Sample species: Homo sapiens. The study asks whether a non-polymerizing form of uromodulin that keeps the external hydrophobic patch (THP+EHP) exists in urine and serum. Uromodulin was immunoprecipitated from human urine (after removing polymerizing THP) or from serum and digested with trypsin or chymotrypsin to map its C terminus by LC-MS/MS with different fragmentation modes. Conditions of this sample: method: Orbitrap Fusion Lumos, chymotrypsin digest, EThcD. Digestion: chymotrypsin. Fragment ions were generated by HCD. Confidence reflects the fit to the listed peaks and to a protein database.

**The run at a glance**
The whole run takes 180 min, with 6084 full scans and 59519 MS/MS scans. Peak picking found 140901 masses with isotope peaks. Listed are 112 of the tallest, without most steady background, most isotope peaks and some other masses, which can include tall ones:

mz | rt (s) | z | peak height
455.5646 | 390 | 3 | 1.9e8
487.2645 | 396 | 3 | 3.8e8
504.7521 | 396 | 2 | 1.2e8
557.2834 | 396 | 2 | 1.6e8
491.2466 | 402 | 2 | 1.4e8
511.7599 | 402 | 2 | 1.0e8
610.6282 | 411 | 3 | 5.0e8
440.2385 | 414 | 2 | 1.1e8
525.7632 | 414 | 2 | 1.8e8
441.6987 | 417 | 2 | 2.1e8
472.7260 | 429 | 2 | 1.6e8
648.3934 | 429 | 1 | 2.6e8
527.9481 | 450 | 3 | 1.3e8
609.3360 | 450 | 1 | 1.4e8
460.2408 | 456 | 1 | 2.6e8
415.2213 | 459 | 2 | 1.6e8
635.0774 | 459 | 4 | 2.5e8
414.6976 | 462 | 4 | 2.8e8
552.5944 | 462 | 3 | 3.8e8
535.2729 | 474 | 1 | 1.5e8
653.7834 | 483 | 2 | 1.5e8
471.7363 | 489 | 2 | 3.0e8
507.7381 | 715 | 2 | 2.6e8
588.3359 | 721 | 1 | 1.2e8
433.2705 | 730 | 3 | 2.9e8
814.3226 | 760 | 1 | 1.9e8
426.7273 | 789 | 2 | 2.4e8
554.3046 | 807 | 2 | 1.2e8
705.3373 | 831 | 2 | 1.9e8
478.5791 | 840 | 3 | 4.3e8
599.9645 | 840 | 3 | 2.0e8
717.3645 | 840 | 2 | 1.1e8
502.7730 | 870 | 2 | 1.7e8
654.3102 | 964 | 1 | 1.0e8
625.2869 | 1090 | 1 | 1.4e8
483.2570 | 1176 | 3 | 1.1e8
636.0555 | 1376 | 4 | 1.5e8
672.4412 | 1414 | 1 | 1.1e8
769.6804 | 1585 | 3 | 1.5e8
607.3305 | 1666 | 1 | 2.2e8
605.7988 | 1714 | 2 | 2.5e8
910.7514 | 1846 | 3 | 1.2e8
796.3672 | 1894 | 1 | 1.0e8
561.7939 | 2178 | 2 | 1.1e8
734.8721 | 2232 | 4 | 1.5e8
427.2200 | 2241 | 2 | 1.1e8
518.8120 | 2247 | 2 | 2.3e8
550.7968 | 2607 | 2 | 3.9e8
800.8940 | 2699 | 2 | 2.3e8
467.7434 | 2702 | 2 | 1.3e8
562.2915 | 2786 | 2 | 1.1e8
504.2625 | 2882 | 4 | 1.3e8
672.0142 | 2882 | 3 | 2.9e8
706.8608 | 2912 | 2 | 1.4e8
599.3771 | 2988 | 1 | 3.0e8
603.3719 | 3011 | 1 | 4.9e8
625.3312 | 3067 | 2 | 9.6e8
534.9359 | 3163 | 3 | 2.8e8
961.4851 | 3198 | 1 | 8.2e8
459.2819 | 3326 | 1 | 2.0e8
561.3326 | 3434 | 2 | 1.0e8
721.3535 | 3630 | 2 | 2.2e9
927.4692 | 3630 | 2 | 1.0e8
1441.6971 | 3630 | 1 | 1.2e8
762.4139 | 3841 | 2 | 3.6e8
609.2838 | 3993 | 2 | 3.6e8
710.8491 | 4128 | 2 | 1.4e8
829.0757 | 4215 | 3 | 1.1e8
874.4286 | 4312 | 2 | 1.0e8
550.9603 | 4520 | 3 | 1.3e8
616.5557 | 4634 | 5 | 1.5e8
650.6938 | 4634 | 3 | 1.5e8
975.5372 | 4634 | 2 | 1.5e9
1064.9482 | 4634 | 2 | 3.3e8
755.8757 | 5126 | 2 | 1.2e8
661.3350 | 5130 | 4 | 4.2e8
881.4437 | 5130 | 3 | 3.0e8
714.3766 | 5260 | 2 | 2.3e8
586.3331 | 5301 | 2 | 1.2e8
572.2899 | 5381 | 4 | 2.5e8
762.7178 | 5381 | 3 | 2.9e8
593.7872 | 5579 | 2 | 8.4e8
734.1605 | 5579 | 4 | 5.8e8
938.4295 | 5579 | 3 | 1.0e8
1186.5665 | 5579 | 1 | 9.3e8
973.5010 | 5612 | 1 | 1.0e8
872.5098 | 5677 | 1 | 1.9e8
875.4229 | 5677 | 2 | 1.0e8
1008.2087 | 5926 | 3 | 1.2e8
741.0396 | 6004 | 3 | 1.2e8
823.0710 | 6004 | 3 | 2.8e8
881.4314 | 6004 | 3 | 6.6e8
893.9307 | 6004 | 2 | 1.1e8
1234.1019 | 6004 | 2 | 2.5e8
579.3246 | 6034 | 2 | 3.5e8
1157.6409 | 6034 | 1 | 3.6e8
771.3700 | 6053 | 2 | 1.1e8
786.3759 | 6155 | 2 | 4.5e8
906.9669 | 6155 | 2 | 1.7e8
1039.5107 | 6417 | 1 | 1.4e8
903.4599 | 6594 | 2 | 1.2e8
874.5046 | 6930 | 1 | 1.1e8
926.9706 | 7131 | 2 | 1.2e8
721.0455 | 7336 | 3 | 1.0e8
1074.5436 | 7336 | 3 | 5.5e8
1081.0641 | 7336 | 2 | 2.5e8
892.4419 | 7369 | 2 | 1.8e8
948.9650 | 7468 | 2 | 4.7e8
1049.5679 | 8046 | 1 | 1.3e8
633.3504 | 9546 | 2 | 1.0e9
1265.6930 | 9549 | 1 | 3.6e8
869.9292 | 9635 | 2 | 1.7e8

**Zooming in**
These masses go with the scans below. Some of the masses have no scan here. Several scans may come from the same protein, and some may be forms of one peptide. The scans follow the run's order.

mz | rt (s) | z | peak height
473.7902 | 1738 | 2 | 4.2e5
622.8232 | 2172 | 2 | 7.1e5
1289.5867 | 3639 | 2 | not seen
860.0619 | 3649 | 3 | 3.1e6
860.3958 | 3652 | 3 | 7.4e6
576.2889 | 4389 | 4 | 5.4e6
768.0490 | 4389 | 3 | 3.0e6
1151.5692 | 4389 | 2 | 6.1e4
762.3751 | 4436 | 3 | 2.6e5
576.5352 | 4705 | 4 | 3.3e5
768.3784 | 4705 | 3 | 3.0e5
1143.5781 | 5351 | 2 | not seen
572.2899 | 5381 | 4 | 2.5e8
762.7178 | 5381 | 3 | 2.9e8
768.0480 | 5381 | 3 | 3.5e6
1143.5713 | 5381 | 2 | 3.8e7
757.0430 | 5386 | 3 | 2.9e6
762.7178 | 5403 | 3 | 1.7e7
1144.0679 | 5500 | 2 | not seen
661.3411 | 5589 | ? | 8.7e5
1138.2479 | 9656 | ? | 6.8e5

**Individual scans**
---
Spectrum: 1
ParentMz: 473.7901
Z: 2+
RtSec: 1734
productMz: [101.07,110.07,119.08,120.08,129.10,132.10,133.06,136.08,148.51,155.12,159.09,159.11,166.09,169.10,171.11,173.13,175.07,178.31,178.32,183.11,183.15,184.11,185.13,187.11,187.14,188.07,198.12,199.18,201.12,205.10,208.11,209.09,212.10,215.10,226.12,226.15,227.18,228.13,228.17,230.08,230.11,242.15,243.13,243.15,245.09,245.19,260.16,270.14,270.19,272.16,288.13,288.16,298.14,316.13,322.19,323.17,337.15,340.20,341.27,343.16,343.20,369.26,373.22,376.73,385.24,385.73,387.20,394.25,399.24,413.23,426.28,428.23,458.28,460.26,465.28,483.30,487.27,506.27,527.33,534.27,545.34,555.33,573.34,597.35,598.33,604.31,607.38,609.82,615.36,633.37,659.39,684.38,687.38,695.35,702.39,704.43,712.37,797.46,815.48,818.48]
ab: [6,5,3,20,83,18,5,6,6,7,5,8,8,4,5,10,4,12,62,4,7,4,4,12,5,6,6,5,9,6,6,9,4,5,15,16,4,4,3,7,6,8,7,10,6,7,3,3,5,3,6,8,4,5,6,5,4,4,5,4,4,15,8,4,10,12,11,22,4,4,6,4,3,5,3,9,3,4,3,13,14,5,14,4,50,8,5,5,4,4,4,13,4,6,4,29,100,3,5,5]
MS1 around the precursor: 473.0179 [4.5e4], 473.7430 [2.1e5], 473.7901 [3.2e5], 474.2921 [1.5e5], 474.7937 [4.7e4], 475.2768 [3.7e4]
Labelled peaks: F immonium 120.08 | y1+ 132.10 | b2-NH3+ 226.12 | y2-H2O+ 227.18 | b2+ 243.15 | y2+ 245.19 | b3-H2O+ 322.19 | b3-NH3+ 323.17 | b3+ 340.20 | int PKF 373.22 | b7-H2O++ 399.24 | int PKFS 460.26 | p-NH3++ 465.28 | int NPKF 487.27 | int PKFSI 573.34 | b5-H2O+ 597.35 | b5-NH3+ 598.33 | y5+ 607.38 | b5+ 615.36 | b6-H2O+ 684.38 | b6+ 702.39 | y6+ 704.43 | b7-H2O+ 797.46 | b7+ 815.48 | y7+ 818.48
Top hit: KNPKFSIL, 0.99
From: Chymotrypsinogen B (P00767, Bos taurus) (or a close relative), a common contaminant

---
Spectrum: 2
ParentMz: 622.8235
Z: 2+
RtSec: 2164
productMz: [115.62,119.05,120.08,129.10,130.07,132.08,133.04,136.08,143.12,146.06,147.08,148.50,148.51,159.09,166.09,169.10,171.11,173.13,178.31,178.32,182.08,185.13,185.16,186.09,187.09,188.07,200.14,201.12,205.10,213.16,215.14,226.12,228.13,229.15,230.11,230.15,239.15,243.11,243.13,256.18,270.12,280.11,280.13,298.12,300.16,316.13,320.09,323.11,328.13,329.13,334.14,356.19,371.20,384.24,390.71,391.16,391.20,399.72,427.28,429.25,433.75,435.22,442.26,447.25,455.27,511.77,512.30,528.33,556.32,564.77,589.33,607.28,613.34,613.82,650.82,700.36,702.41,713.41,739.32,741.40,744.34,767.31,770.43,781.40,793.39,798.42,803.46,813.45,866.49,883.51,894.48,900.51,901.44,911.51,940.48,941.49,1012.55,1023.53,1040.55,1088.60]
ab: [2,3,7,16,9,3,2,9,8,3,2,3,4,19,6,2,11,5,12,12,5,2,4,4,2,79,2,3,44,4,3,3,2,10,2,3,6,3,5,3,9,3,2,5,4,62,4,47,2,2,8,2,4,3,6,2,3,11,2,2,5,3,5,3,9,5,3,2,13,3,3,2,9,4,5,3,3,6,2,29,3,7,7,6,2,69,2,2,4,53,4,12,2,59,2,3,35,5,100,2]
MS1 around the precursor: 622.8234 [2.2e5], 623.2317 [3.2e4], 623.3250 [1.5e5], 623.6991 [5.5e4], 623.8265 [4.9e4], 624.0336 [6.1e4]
Labelled peaks: int GL-CO 143.12 | W immonium 159.09 | int GL 171.11 | int GQ 186.09 | y1-H2O+ 187.09 | y1+ 205.10 | int LE-CO 215.14 | int ATG 230.11 | b2-NH3+ 239.15 | int GQG 243.11 | int LE 243.13 | b2+ 256.18 | int GLE 300.16 | y2-H2O+ 316.13 | y2+ 334.14 | int GQGL 356.19 | b7++ 371.20 | b3+ 384.24 | b8-H2O++ 390.71 | b8-NH3++ 391.20 | b8++ 399.72 | a4+ 427.28 | b9-H2O++ 447.25 | b4+ 455.27 | b10-H2O++ 511.77 | a5+ 528.33 | b5+ 556.32 | y10-NH3++ 564.77 | b6+ 613.34 | p-H2O++ 613.82 | a7+ 713.41 | b7+ 741.40 | a8+ 770.43 | b8-NH3+ 781.40 | b8+ 798.42 | a9+ 883.51 | b9-NH3+ 894.48 | b9+ 911.51 | a10+ 1012.55 | b10-NH3+ 1023.53 | b10+ 1040.55
Top hit: VRQATGQGLEW, 0.99
From: Immunoglobulin heavy variable 1-8 (IGHV1-8, P0DP01)

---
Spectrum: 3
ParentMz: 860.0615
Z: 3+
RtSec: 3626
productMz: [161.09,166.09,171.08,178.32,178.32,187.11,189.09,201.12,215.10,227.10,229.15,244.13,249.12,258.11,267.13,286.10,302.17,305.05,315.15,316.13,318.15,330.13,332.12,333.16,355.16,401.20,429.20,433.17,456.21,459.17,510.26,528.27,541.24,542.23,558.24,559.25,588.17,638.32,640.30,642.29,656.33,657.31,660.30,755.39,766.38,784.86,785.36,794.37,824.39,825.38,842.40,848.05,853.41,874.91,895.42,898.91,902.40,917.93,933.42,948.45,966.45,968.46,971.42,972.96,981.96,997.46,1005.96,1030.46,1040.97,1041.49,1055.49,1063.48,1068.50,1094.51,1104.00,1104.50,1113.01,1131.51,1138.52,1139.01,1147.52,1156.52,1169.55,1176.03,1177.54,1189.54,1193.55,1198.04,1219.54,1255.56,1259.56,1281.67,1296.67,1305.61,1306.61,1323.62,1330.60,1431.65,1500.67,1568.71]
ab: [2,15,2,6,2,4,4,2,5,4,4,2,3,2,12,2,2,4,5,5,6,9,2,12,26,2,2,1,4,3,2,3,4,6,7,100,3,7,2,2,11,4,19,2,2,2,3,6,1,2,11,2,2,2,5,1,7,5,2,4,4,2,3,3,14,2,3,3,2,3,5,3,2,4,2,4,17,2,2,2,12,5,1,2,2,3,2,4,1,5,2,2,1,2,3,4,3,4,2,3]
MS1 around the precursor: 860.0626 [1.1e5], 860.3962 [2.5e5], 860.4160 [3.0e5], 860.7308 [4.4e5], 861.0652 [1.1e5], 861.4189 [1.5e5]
Labelled peaks: y1+ 166.09 | a2+ 187.11 | b2+ 215.10 | y2-H2O+ 249.12 | y2+ 267.13 | b3+ 330.13 | a4+ 401.20 | b4+ 429.20 | int DDVE 459.17 | b5+ 558.24 | int PREEQ 640.30 | b6+ 657.31 | a7+ 766.38 | b7+ 794.37 | b15++ 853.41 | b8+ 895.42 | b16++ 917.93 | b9-H2O+ 948.45 | b9+ 966.45 | b17-H2O++ 972.96 | b17++ 981.96 | b18++ 1055.49 | b10+ 1094.51 | b19-H2O++ 1104.00 | b19-NH3++ 1104.50 | b19++ 1113.01 | b20-H2O++ 1147.52 | b20++ 1156.52 | b11-H2O+ 1177.54 | b21-H2O++ 1198.04 | y10+ 1255.56 | b12-H2O+ 1305.61 | b12-H2O+ isotope 1306.61 | b12+ 1323.62
Top hit: VDDVEVHTAQTQPREEQFN[Deamidated]STF, 0.99

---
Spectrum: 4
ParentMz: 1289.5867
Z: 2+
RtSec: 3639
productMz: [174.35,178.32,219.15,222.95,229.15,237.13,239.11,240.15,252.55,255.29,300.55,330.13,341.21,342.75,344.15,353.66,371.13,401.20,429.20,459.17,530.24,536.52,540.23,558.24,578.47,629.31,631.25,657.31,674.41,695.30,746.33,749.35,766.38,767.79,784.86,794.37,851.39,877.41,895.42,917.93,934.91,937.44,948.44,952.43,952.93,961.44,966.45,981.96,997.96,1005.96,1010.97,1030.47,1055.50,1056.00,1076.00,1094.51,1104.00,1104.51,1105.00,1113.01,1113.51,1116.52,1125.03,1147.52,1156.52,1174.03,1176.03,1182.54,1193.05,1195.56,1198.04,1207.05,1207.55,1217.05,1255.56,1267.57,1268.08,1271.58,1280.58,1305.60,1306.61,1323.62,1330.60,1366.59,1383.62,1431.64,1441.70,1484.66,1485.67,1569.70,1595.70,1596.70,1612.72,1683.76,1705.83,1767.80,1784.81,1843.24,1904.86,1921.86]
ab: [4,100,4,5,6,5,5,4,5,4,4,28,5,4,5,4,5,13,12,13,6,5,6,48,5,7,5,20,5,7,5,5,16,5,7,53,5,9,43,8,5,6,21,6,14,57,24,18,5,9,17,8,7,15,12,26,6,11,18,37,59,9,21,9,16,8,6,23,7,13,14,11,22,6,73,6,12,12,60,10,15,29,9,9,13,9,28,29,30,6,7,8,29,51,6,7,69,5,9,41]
Same neutral mass as scan 3, in a different charge state and at about the same time. The peaks in common include that scan's b10+, b12+, b16++, b17++, b18++, b19++, b20++ and y10+.
Labelled peaks: int VH 237.13 | int HT 239.11 | b3+ 330.13 | int DVE 344.15 | a4+ 401.20 | b4+ 429.20 | int DDVE 459.17 | a5+ 530.24 | b5-H2O+ 540.23 | b5+ 558.24 | a6+ 629.31 | b6+ 657.31 | a7+ 766.38 | b7+ 794.37 | b8-H2O+ 877.41 | b8+ 895.42 | b16++ 917.93 | b9-H2O+ 948.44 | y16-H2O++ 952.43 | y16-NH3++ 952.93 | y16++ 961.44 | b9+ 966.45 | b17++ 981.96 | y17++ 1010.97 | b18++ 1055.50 | b18++ isotope 1056.00 | b10+ 1094.51 | b19-H2O++ 1104.00 | b19-H2O++ isotope 1104.51 | b19++ 1113.01 | b19++ isotope 1113.51 | y19-NH3++ 1116.52 | y19++ 1125.03 | b20-H2O++ 1147.52 | b20++ 1156.52 | y20-NH3++ 1174.03 | y20++ 1182.54 | b11+ 1195.56 | b21-H2O++ 1198.04 | b21++ 1207.05 | b21++ isotope 1207.55 | y10+ 1255.56 | p-H2O++ 1280.58 | b12-H2O+ 1305.60 | b12-H2O+ isotope 1306.61 | b12+ 1323.62 | y11-NH3+ 1366.59 | y11+ 1383.62 | y12+ 1484.66 | y12+ isotope 1485.67 | y13-NH3+ 1595.70 | y13-NH3+ isotope 1596.70 | y13+ 1612.72 | y14+ 1683.76 | y15+ 1784.81 | y16+ 1921.86
Top hit: VDDVEVHTAQTQPREEQFN[Deamidated]STF, 0.98

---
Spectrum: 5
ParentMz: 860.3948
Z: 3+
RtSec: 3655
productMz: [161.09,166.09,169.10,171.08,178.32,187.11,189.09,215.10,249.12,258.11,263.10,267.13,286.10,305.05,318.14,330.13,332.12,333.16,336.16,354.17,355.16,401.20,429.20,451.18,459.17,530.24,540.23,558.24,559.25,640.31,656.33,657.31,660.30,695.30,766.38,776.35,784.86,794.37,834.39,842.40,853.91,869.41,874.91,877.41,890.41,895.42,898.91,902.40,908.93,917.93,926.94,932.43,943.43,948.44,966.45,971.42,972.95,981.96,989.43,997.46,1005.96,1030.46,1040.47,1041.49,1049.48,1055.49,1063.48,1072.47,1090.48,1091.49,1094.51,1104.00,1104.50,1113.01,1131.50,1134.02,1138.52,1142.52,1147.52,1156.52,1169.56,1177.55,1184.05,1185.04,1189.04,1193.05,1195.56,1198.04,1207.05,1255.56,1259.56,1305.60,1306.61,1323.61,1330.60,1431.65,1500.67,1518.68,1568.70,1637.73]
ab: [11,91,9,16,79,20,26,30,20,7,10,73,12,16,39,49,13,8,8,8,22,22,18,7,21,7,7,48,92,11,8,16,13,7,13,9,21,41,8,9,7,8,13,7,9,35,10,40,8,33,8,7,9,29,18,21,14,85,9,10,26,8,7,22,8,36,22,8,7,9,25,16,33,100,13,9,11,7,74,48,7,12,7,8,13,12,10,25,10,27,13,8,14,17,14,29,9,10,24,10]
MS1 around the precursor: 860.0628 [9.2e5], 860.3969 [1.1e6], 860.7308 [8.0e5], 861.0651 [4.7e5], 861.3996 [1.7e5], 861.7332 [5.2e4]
Labelled peaks: int ST-CO 161.09 | y1+ 166.09 | int ST-H2O 171.08 | a2+ 187.11 | int ST 189.09 | b2+ 215.10 | y2-H2O+ 249.12 | int EQ 258.11 | int FN[Deamidated] 263.10 | y2+ 267.13 | b3+ 330.13 | y3-H2O+ 336.16 | y3+ 354.17 | a4+ 401.20 | b4+ 429.20 | y4-H2O+ 451.18 | int DDVE 459.17 | a5+ 530.24 | b5-H2O+ 540.23 | b5+ 558.24 | int PREEQ 640.31 | b6+ 657.31 | a7+ 766.38 | b7-H2O+ 776.35 | b7+ 794.37 | b8-H2O+ 877.41 | b8+ 895.42 | b16-H2O++ 908.93 | b16++ 917.93 | b9-H2O+ 948.44 | b9+ 966.45 | b17-H2O++ 972.95 | b17++ 981.96 | b18++ 1055.49 | b10+ 1094.51 | b19-H2O++ 1104.00 | b19-NH3++ 1104.50 | b19++ 1113.01 | b20-H2O++ 1147.52 | b20++ 1156.52 | b11-H2O+ 1177.55 | b11+ 1195.56 | b21-H2O++ 1198.04 | b21++ 1207.05 | y10+ 1255.56 | b12-H2O+ 1305.60 | b12-H2O+ isotope 1306.61 | b12+ 1323.61
Top hit: VDDVEVHTAQTQPREEQFN[Deamidated]STF via the M+1 peak, 0.90

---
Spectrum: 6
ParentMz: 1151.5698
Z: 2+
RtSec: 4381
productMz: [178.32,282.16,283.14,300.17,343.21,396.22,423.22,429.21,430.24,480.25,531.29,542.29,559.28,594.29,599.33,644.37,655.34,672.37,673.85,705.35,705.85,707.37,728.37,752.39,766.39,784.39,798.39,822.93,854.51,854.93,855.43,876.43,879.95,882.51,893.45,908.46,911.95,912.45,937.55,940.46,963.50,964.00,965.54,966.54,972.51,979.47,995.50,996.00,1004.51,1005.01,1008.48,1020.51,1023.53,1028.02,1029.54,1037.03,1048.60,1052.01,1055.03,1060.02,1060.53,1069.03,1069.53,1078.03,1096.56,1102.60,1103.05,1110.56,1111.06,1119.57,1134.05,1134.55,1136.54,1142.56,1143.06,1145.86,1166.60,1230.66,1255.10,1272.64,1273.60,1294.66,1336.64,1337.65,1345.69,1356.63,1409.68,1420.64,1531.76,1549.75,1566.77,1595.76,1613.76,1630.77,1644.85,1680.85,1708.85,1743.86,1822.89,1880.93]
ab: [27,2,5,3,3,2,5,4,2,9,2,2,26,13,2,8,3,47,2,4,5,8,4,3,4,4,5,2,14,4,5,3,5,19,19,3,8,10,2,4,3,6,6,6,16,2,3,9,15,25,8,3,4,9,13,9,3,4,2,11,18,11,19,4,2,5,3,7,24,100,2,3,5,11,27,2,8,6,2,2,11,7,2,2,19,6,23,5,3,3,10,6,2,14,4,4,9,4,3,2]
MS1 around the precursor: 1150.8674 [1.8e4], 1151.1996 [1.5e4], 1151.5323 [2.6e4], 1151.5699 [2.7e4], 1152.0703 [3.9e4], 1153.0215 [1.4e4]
Labelled peaks: int NGK 300.17 | b3+ 343.21 | y3+ 423.22 | int NGKE 429.21 | b4+ 430.24 | y4+ 480.25 | a5+ 531.29 | b5+ 559.28 | y5+ 594.29 | a6+ 644.37 | b6-NH3+ 655.34 | b6+ 672.37 | b12++ 705.35 | b12++ isotope 705.85 | y6+ 707.37 | b7-NH3+ 752.39 | b13++ 798.39 | a8+ 854.51 | b14++ 854.93 | b14++ isotope 855.43 | y7-NH3+ 876.43 | b8+ 882.51 | y7+ 893.45 | b15++ 911.95 | b15++ isotope 912.45 | b16++ 940.46 | b9-CH4SO+ 965.54 | b9-CH4SO+ isotope 966.54 | b17-H2O++ 995.50 | b17-NH3++ 996.00 | b17++ 1004.51 | b17++ isotope 1005.01 | y8+ 1008.48 | b9+ 1029.54 | b18-H2O++ 1060.02 | b18-NH3++ 1060.53 | b18++ 1069.03 | b18++ isotope 1069.53 | b10-CH4SO+ 1102.60 | p-CH4SO++ 1119.57 | y9+ 1136.54 | p-H2O++ 1142.56 | p-NH3++ 1143.06 | b10+ 1166.60 | b11-CH4SO+ 1230.66 | y10+ 1273.60 | b11+ 1294.66 | b12-CH4SO+ 1345.69 | y11-CH4SO+ 1356.63 | b12+ 1409.68 | y11+ 1420.64 | b13-CH4SO+ 1531.76 | y13-CH4SO+ 1566.77 | b13+ 1595.76 | y13+ 1630.77 | b14-CH4SO+ 1644.85 | a14+ 1680.85 | b14+ 1708.85 | y14+ 1743.86 | b15+ 1822.89
Top hit: RSVSELPIM[Oxidation]HQDWLNGKEF, 0.99

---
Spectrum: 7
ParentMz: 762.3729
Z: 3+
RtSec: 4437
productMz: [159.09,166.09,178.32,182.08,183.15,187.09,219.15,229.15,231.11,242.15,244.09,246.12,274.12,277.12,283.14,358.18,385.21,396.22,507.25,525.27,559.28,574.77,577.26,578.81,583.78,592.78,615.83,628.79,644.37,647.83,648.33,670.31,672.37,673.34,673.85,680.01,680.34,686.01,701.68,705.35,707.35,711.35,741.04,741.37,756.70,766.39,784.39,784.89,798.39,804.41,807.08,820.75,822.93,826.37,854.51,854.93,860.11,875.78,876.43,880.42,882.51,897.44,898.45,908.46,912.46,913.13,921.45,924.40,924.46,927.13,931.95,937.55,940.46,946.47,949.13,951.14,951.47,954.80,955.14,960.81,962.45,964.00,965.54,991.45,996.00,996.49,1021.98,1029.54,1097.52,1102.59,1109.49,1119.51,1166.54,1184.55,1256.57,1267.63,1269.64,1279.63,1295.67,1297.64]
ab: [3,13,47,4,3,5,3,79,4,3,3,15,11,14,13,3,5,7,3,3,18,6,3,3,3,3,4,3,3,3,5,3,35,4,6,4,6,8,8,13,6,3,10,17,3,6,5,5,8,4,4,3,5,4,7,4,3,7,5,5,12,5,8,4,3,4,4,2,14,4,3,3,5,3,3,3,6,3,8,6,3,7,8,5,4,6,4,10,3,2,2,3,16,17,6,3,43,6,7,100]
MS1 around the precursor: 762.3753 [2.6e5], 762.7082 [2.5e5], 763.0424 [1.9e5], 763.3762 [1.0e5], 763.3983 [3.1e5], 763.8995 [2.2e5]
Relative to scan 6, the neutral mass is about 17.03 Da lighter. The peaks in common include scan 6's b5+, b6+, b8+, b9+, b12++, b13++ and b14++. Moved by the same mass, divided by the ion's charge: scan 6's b16++ to 931.95, b17++ to 996.00, y5+ to 577.26, y7+ to 876.43, y8+ to 991.45.
Labelled peaks: W immonium 159.09 | y1+ 166.09 | y2-H2O+ 277.12 | int N[Ammonia-loss]GK 283.14 | int PIM[Oxidation] 358.18 | b7++ 385.21 | int LN[Ammonia-loss]GK 396.22 | b5+ 559.28 | y5+ 577.26 | y10++ 628.79 | a6+ 644.37 | b11++ 647.83 | b6+ 672.37 | b12++ 705.35 | p-CH4SO+++ 741.04 | p-CH4SO+++ isotope 741.37 | p-NH3+++ 756.70 | b13++ 798.39 | a8+ 854.51 | b14++ 854.93 | y7+ 876.43 | b8+ 882.51 | b16++ 931.95 | b9-CH4SO+ 965.54 | y8+ 991.45 | b17++ 996.00 | b17++ isotope 996.49 | b9+ 1029.54 | b10-CH4SO+ 1102.59 | y9+ 1119.51 | y10+ 1256.57
Top hit: RSVSELPIM[Oxidation]HQDWLN[Ammonia-loss]GKEF, 0.70; something unlisted, 0.30

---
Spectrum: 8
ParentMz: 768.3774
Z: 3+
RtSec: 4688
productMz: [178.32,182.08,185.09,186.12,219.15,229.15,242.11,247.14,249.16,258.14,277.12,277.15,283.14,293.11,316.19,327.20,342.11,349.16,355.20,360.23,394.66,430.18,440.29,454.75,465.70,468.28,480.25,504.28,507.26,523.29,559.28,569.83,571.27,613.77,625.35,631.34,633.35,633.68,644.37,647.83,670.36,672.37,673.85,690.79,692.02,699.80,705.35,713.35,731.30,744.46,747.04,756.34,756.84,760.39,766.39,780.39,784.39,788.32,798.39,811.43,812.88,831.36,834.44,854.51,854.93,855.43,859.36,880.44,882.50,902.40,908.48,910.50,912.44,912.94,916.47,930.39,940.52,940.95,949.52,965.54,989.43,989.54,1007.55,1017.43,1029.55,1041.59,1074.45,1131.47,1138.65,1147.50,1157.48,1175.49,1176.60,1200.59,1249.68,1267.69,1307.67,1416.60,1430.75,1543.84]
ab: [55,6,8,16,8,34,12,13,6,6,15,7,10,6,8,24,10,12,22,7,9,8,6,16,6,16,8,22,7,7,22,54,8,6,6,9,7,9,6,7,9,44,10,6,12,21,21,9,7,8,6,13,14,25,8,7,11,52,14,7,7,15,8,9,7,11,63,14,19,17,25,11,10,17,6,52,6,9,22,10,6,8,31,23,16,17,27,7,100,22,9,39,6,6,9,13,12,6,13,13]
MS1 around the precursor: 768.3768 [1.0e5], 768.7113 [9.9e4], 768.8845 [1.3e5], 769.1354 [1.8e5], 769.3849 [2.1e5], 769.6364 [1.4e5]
Relative to scan 6, this peptide measures about 0.99 Da heavier. The peaks in common include scan 6's b5+, b6+, b8+, b9+, b12++, b13++, b14++ and y4+. Shifted by that mass, divided by the ion's charge: scan 6's b15++ to 912.44, b16++ to 940.95.
Labelled peaks: y2-H2O+ 277.12 | y4+ 480.25 | b5+ 559.28 | a6+ 644.37 | b11++ 647.83 | b6+ 672.37 | b12++ 705.35 | p-CH4SO+++ 747.04 | b13++ 798.39 | a8+ 854.51 | b14++ 854.93 | b14++ isotope 855.43 | b8+ 882.50 | b15++ 912.44 | b15++ isotope 912.94 | b16++ 940.95 | b9-CH4SO+ 965.54 | b9+ 1029.55
Top hit: RSVSELPIM[Oxidation]HQDWLN[Deamidated]GKEF, 0.90

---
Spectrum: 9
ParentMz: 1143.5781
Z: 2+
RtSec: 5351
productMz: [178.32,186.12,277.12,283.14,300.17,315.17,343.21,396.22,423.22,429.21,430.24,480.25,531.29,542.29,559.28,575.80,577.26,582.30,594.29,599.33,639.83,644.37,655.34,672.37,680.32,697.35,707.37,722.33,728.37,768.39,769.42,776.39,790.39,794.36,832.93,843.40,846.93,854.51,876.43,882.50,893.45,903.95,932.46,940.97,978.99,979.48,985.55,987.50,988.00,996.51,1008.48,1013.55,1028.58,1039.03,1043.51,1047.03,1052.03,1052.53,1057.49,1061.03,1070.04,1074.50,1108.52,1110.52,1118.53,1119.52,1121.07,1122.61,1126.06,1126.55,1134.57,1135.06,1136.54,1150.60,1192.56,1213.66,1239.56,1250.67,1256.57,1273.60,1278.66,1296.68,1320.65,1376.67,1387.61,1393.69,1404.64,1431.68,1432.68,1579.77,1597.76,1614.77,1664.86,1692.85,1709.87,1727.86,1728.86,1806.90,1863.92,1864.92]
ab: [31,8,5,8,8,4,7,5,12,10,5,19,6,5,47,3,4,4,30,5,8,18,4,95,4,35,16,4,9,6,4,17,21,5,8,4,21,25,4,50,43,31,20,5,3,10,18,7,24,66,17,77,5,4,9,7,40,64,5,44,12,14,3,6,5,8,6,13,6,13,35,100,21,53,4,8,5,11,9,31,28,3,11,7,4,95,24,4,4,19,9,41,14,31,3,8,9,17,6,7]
Compared with scan 6, this peptide measures about 15.98 Da lighter. Shared peaks include that scan's y3+, y4+, y5+, y6+, y7+, y8+, y9+ and y10+. Shifted by that mass, divided by the ion's charge: scan 6's b9+ to 1013.55, b10+ to 1150.60, b11+ to 1278.66, b12+ to 1393.69, b12++ to 697.35.
Labelled peaks: int GK 186.12 | y2-H2O+ 277.12 | int NGK 300.17 | int GKE 315.17 | b3+ 343.21 | y3+ 423.22 | int NGKE 429.21 | b4+ 430.24 | y4+ 480.25 | a5+ 531.29 | b5+ 559.28 | b10++ 575.80 | y5-NH3+ 577.26 | y5+ 594.29 | b11++ 639.83 | a6+ 644.37 | b6-NH3+ 655.34 | b6+ 672.37 | b12++ 697.35 | y6+ 707.37 | int PIMHQD 722.33 | b7+ 769.42 | b13++ 790.39 | b14++ 846.93 | a8+ 854.51 | y7-NH3+ 876.43 | b8+ 882.50 | y7+ 893.45 | b15++ 903.95 | b16++ 932.46 | a9+ 985.55 | b17-H2O++ 987.50 | b17-NH3++ 988.00 | b17++ 996.51 | y8+ 1008.48 | b9+ 1013.55 | b18-H2O++ 1052.03 | b18-NH3++ 1052.53 | b18++ 1061.03 | y9-H2O+ 1118.53 | y9-NH3+ 1119.52 | a10+ 1122.61 | p-H2O++ 1134.57 | p-NH3++ 1135.06 | y9+ 1136.54 | b10+ 1150.60 | a11+ 1250.67 | y10-NH3+ 1256.57 | y10+ 1273.60 | b11+ 1278.66 | b12-NH3+ 1376.67 | y11-NH3+ 1387.61 | b12+ 1393.69 | y11+ 1404.64 | b13+ 1579.77 | y13-NH3+ 1597.76 | y13+ 1614.77 | a14+ 1664.86 | b14+ 1692.85 | y14+ 1727.86 | y14+ isotope 1728.86 | b15+ 1806.90 | b16+ 1863.92 | b16+ isotope 1864.92
Top hit: RSVSELPIMHQDWLNGKEF, 0.90

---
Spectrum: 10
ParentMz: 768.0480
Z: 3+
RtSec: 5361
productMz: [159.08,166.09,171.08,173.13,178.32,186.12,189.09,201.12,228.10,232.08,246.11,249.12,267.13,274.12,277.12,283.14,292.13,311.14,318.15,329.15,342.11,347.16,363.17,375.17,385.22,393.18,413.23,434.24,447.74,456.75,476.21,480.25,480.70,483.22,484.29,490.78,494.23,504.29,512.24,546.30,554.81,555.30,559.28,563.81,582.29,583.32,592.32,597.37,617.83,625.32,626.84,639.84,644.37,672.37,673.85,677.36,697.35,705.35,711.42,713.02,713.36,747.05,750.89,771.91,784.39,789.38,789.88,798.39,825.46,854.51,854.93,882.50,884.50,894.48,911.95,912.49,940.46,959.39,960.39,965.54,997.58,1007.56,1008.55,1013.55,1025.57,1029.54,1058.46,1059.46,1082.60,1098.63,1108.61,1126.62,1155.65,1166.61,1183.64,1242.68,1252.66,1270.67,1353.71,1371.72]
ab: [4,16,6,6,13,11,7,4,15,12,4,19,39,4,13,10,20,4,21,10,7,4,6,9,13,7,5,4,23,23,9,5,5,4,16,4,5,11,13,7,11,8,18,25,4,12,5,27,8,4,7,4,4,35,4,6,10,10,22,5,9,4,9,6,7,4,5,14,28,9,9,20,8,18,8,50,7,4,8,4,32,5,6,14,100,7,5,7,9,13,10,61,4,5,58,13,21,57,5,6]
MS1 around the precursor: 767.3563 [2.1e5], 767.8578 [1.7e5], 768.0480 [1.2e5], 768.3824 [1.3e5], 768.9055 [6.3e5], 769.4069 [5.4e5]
The same neutral mass as scan 6, at another charge, but 16 min later. Shared peaks include that scan's b8+, b9+, b12++, b13++, b14++, b15++, b16++ and y4+.
Labelled peaks: y1+ 166.09 | y2-H2O+ 277.12 | b7++ 385.22 | y4+ 480.25 | b5+ 559.28 | a6+ 644.37 | b6+ 672.37 | b12++ 705.35 | b13-H2O++ 789.38 | b13-NH3++ 789.88 | b13++ 798.39 | a8+ 854.51 | b14++ 854.93 | b8+ 882.50 | b15++ 911.95 | b16++ 940.46 | b9-CH4SO+ 965.54 | b9+ 1029.54
Top hit: RSVSELPIM[Oxidation]HQDWLNGKEF, 0.85; something unlisted, 0.15

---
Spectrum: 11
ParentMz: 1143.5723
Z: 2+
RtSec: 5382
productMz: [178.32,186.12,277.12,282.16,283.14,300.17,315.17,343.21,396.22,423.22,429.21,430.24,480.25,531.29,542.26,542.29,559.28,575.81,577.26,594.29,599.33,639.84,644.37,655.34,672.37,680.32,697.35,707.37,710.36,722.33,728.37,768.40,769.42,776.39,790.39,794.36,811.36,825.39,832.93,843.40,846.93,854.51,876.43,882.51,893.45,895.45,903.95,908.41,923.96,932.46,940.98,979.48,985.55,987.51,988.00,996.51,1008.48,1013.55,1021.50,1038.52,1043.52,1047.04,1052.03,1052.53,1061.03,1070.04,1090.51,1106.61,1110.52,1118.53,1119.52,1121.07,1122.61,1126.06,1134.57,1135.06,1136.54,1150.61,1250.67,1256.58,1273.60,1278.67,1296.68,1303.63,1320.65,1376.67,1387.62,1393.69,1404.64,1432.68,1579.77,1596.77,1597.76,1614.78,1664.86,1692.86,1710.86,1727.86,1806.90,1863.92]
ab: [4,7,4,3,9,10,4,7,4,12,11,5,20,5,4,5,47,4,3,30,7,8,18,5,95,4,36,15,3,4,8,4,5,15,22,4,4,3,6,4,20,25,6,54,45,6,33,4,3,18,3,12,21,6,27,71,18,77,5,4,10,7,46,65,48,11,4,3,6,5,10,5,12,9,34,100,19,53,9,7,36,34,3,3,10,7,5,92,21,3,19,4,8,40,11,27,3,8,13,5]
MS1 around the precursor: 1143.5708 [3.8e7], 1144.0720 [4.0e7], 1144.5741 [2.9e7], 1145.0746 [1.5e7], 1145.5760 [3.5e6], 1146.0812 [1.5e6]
Same precursor as scan 9. The peaks in common include that scan's y6+, y7+, y8+, y9+, y10+, y11+, y13+ and y14+.
Labelled peaks: int GK 186.12 | y2-H2O+ 277.12 | int NGK 300.17 | int GKE 315.17 | b3+ 343.21 | y3+ 423.22 | int NGKE 429.21 | b4+ 430.24 | y4+ 480.25 | a5+ 531.29 | b5-NH3+ 542.26 | b5+ 559.28 | b10++ 575.81 | y5-NH3+ 577.26 | y5+ 594.29 | b11++ 639.84 | a6+ 644.37 | b6-NH3+ 655.34 | b6+ 672.37 | b12++ 697.35 | y6+ 707.37 | int PIMHQD 722.33 | b7+ 769.42 | b13++ 790.39 | b14++ 846.93 | a8+ 854.51 | y7-NH3+ 876.43 | b8+ 882.51 | y7+ 893.45 | b15++ 903.95 | b16-NH3++ 923.96 | b16++ 932.46 | a9+ 985.55 | b17-H2O++ 987.51 | b17-NH3++ 988.00 | b17++ 996.51 | y8+ 1008.48 | b9+ 1013.55 | b18-H2O++ 1052.03 | b18-NH3++ 1052.53 | b18++ 1061.03 | y9-H2O+ 1118.53 | y9-NH3+ 1119.52 | a10+ 1122.61 | p-H2O++ 1134.57 | p-NH3++ 1135.06 | y9+ 1136.54 | b10+ 1150.61 | a11+ 1250.67 | y10-NH3+ 1256.58 | y10+ 1273.60 | b11+ 1278.67 | b12-NH3+ 1376.67 | y11-NH3+ 1387.62 | b12+ 1393.69 | y11+ 1404.64 | b13+ 1579.77 | y13-H2O+ 1596.77 | y13-NH3+ 1597.76 | y13+ 1614.78 | a14+ 1664.86 | b14+ 1692.86 | y14+ 1727.86 | b15+ 1806.90 | b16+ 1863.92
Top hit: RSVSELPIMHQDWLNGKEF, 0.99

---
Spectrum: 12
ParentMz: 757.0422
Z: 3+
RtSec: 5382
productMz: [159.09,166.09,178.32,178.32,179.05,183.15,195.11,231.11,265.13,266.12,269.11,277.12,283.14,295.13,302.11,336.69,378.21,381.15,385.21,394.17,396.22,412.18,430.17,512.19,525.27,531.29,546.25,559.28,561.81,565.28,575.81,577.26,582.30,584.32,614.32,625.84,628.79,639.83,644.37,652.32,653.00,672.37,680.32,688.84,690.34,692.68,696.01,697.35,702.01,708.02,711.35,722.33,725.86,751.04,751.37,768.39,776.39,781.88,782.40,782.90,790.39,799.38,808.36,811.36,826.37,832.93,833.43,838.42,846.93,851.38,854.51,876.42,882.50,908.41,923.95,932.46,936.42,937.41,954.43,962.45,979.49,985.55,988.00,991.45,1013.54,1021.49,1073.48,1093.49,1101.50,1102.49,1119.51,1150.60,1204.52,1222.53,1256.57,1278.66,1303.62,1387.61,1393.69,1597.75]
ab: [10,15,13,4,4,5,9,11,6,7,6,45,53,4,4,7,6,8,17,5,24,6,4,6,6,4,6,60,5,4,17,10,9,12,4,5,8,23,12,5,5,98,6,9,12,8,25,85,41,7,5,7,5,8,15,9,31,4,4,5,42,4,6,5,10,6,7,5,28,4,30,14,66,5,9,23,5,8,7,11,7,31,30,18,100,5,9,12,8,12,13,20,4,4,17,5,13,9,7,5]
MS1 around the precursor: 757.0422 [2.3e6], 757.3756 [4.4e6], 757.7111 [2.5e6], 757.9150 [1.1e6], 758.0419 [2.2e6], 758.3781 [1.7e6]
Compared with scan 11, the neutral mass is about 17.03 Da lighter. Recurring here: that scan's b10+, b10++, b11+, b11++, b12+, b12++, b13++ and b14++. Moved by the same mass, divided by the ion's charge: scan 11's b16++ to 923.95, b17++ to 988.00, y5+ to 577.26, y6+ to 690.34, y7+ to 876.42.
Labelled peaks: W immonium 159.09 | y1+ 166.09 | int HQ 266.12 | int MH 269.11 | y2-H2O+ 277.12 | int N[Ammonia-loss]GK 283.14 | y2+ 295.13 | int DW 302.11 | b6++ 336.69 | int HQD 381.15 | b7++ 385.21 | int LN[Ammonia-loss]GK 396.22 | int N[Ammonia-loss]GKE 412.18 | int QDW 430.17 | int MHQD 512.19 | a5+ 531.29 | b5+ 559.28 | b10++ 575.81 | y5+ 577.26 | y10++ 628.79 | b11++ 639.83 | a6+ 644.37 | b6+ 672.37 | b12-NH3++ 688.84 | y6+ 690.34 | b12++ 697.35 | int PIMHQD 722.33 | p-H2O+++ 751.04 | p-NH3+++ 751.37 | b13-NH3++ 781.88 | b13++ 790.39 | y13++ 799.38 | b14-NH3++ 838.42 | b14++ 846.93 | a8+ 854.51 | y7+ 876.42 | b8+ 882.50 | b16++ 923.95 | b17-NH3++ 979.49 | a9+ 985.55 | b17++ 988.00 | y8+ 991.45 | b9+ 1013.54 | y9-H2O+ 1101.50 | y9-NH3+ 1102.49 | y9+ 1119.51 | b10+ 1150.60 | y10+ 1256.57 | b11+ 1278.66 | y11+ 1387.61 | b12+ 1393.69 | y13+ 1597.75
Top hit: RSVSELPIMHQDWLN[Ammonia-loss]GKEF, 0.70; something unlisted, 0.30

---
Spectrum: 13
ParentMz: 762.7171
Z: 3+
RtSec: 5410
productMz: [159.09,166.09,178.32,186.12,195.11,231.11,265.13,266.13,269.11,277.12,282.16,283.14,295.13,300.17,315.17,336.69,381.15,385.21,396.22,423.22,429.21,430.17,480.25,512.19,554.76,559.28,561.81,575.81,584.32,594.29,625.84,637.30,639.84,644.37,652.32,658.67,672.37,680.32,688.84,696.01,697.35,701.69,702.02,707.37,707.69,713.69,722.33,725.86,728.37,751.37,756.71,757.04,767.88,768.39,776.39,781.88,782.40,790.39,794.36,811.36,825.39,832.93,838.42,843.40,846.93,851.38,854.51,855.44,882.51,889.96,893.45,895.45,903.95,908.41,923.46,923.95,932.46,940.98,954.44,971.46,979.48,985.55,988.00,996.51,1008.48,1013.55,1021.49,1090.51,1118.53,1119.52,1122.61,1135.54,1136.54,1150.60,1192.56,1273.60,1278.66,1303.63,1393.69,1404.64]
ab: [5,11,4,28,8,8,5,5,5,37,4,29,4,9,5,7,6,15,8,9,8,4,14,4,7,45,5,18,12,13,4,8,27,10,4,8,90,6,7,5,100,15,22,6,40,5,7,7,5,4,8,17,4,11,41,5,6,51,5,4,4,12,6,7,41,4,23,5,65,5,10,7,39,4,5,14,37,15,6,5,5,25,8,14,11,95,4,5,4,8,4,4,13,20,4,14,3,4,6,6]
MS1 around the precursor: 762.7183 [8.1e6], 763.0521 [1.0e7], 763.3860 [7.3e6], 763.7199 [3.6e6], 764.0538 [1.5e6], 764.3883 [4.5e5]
The same neutral mass as scan 11, in a different charge state and at about the same time. Shared peaks include scan 11's y4+, y5+, y6+, y7+, y8+, y9+, y10+ and y11+.
Labelled peaks: W immonium 159.09 | y1+ 166.09 | int GK 186.12 | int HQ 266.13 | int MH 269.11 | y2-H2O+ 277.12 | y2+ 295.13 | int NGK 300.17 | int GKE 315.17 | b6++ 336.69 | int HQD 381.15 | b7++ 385.21 | y3+ 423.22 | int NGKE 429.21 | int QDW 430.17 | y4+ 480.25 | int MHQD 512.19 | b5+ 559.28 | b10++ 575.81 | y5+ 594.29 | y10++ 637.30 | b11++ 639.84 | a6+ 644.37 | b6+ 672.37 | b12-NH3++ 688.84 | b12++ 697.35 | y6+ 707.37 | int PIMHQD 722.33 | p-H2O+++ 756.71 | p-NH3+++ 757.04 | b13-NH3++ 781.88 | b13++ 790.39 | b14-NH3++ 838.42 | b14++ 846.93 | a8+ 854.51 | b8+ 882.51 | y7+ 893.45 | b15-NH3++ 895.45 | b15++ 903.95 | b16-H2O++ 923.46 | b16-NH3++ 923.95 | b16++ 932.46 | a9+ 985.55 | b17-NH3++ 988.00 | b17++ 996.51 | y8+ 1008.48 | b9+ 1013.55 | y9-H2O+ 1118.53 | y9-NH3+ 1119.52 | a10+ 1122.61 | y9+ 1136.54 | b10+ 1150.60 | y10+ 1273.60 | b11+ 1278.66 | b12+ 1393.69 | y11+ 1404.64
Top hit: RSVSELPIMHQDWLNGKEF, 0.99

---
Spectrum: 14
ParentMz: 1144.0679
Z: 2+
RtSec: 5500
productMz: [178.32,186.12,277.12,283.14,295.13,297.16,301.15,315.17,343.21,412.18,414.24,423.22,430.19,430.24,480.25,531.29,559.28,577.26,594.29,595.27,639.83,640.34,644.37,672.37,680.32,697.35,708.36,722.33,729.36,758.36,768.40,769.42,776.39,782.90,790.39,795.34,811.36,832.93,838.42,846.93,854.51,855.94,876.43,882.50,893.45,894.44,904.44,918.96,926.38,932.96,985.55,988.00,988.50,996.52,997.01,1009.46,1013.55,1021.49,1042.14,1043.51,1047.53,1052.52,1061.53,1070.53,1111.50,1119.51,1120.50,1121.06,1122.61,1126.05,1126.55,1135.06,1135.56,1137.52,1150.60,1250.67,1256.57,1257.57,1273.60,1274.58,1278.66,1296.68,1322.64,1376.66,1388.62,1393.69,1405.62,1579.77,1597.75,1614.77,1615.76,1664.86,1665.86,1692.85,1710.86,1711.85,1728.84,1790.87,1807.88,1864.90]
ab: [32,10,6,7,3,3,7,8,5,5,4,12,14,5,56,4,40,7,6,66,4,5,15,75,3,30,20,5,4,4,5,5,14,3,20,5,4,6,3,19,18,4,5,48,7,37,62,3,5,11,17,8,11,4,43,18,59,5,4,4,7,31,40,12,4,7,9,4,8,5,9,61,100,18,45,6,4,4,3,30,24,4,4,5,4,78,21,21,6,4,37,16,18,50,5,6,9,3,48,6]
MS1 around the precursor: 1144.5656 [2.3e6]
Compared with scan 9, the neutral mass is about 0.98 Da heavier. The peaks in common include that scan's b12+, b12++, b13+, b13++, b14+, b14++, y3+ and y4+. Moved by the same mass, divided by the ion's charge: that scan's b15+ to 1807.88, b15++ to 904.44, b16+ to 1864.90, b16++ to 932.96, b17++ to 997.01.
Labelled peaks: int GK 186.12 | y2-H2O+ 277.12 | y2+ 295.13 | int GKE-H2O 297.16 | int N[Deamidated]GK 301.15 | int GKE 315.17 | b3+ 343.21 | int LN[Deamidated]GK 414.24 | y3+ 423.22 | int N[Deamidated]GKE 430.19 | b4+ 430.24 | y4+ 480.25 | a5+ 531.29 | b5+ 559.28 | y5-H2O+ 577.26 | y5+ 595.27 | b11++ 639.83 | b11++ isotope 640.34 | a6+ 644.37 | b6+ 672.37 | b12++ 697.35 | y6+ 708.36 | int PIMHQD 722.33 | b7+ 769.42 | b13++ 790.39 | b14-NH3++ 838.42 | b14++ 846.93 | a8+ 854.51 | y7-H2O+ 876.43 | b8+ 882.50 | y7+ 894.44 | b15++ 904.44 | b16++ 932.96 | a9+ 985.55 | b17-H2O++ 988.00 | b17-NH3++ 988.50 | b9-NH3+ 996.52 | b17++ 997.01 | y8+ 1009.46 | b9+ 1013.55 | b18-H2O++ 1052.52 | b18++ 1061.53 | y9-H2O+ 1119.51 | y9-NH3+ 1120.50 | a10+ 1122.61 | p-H2O++ 1135.06 | p-NH3++ 1135.56 | y9+ 1137.52 | b10+ 1150.60 | a11+ 1250.67 | y10-H2O+ 1256.57 | y10-H2O+ isotope 1257.57 | y10+ 1274.58 | b11+ 1278.66 | b12-NH3+ 1376.66 | b12+ 1393.69 | y11+ 1405.62 | b13+ 1579.77 | y13-H2O+ 1597.75 | y13+ 1615.76 | a14+ 1664.86 | a14+ isotope 1665.86 | b14+ 1692.85 | y14+ 1728.84 | b15-NH3+ 1790.87 | b15+ 1807.88 | b16+ 1864.90
Top hit: RSVSELPIMHQDWLN[Deamidated]GKEF, 0.99

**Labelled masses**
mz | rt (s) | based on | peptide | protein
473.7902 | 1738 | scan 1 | KNPKFSIL | Chymotrypsinogen B (P00767) of Bos taurus (or a close relative), a contaminant
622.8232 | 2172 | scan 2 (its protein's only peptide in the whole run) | VRQATGQGLEW | IGHV1-8 (rests on one peptide)
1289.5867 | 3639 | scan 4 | VDDVEVHTAQTQPREEQFN[Deamidated]STF | -
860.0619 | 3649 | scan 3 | VDDVEVHTAQTQPREEQFN[Deamidated]STF | -
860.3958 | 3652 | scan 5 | VDDVEVHTAQTQPREEQFN[Deamidated]STF via the M+1 peak | -
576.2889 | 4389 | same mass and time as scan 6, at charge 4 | RSVSELPIM[Oxidation]HQDWLNGKEF | -
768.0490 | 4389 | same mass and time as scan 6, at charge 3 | RSVSELPIM[Oxidation]HQDWLNGKEF | -
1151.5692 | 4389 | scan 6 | RSVSELPIM[Oxidation]HQDWLNGKEF | -
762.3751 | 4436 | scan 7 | RSVSELPIM[Oxidation]HQDWLN[Ammonia-loss]GKEF (uncertain) | -
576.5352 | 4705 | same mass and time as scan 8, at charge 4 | RSVSELPIM[Oxidation]HQDWLN[Deamidated]GKEF | -
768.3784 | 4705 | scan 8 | RSVSELPIM[Oxidation]HQDWLN[Deamidated]GKEF | -
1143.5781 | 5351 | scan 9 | RSVSELPIMHQDWLNGKEF | -
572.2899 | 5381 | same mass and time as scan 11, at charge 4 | RSVSELPIMHQDWLNGKEF | -
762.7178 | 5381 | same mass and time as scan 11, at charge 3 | RSVSELPIMHQDWLNGKEF | -
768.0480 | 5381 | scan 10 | RSVSELPIM[Oxidation]HQDWLNGKEF | -
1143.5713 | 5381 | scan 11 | RSVSELPIMHQDWLNGKEF | -
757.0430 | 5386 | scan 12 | RSVSELPIMHQDWLN[Ammonia-loss]GKEF (uncertain) | -
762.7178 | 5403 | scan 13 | RSVSELPIMHQDWLNGKEF | -
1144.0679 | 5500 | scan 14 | RSVSELPIMHQDWLN[Deamidated]GKEF | -
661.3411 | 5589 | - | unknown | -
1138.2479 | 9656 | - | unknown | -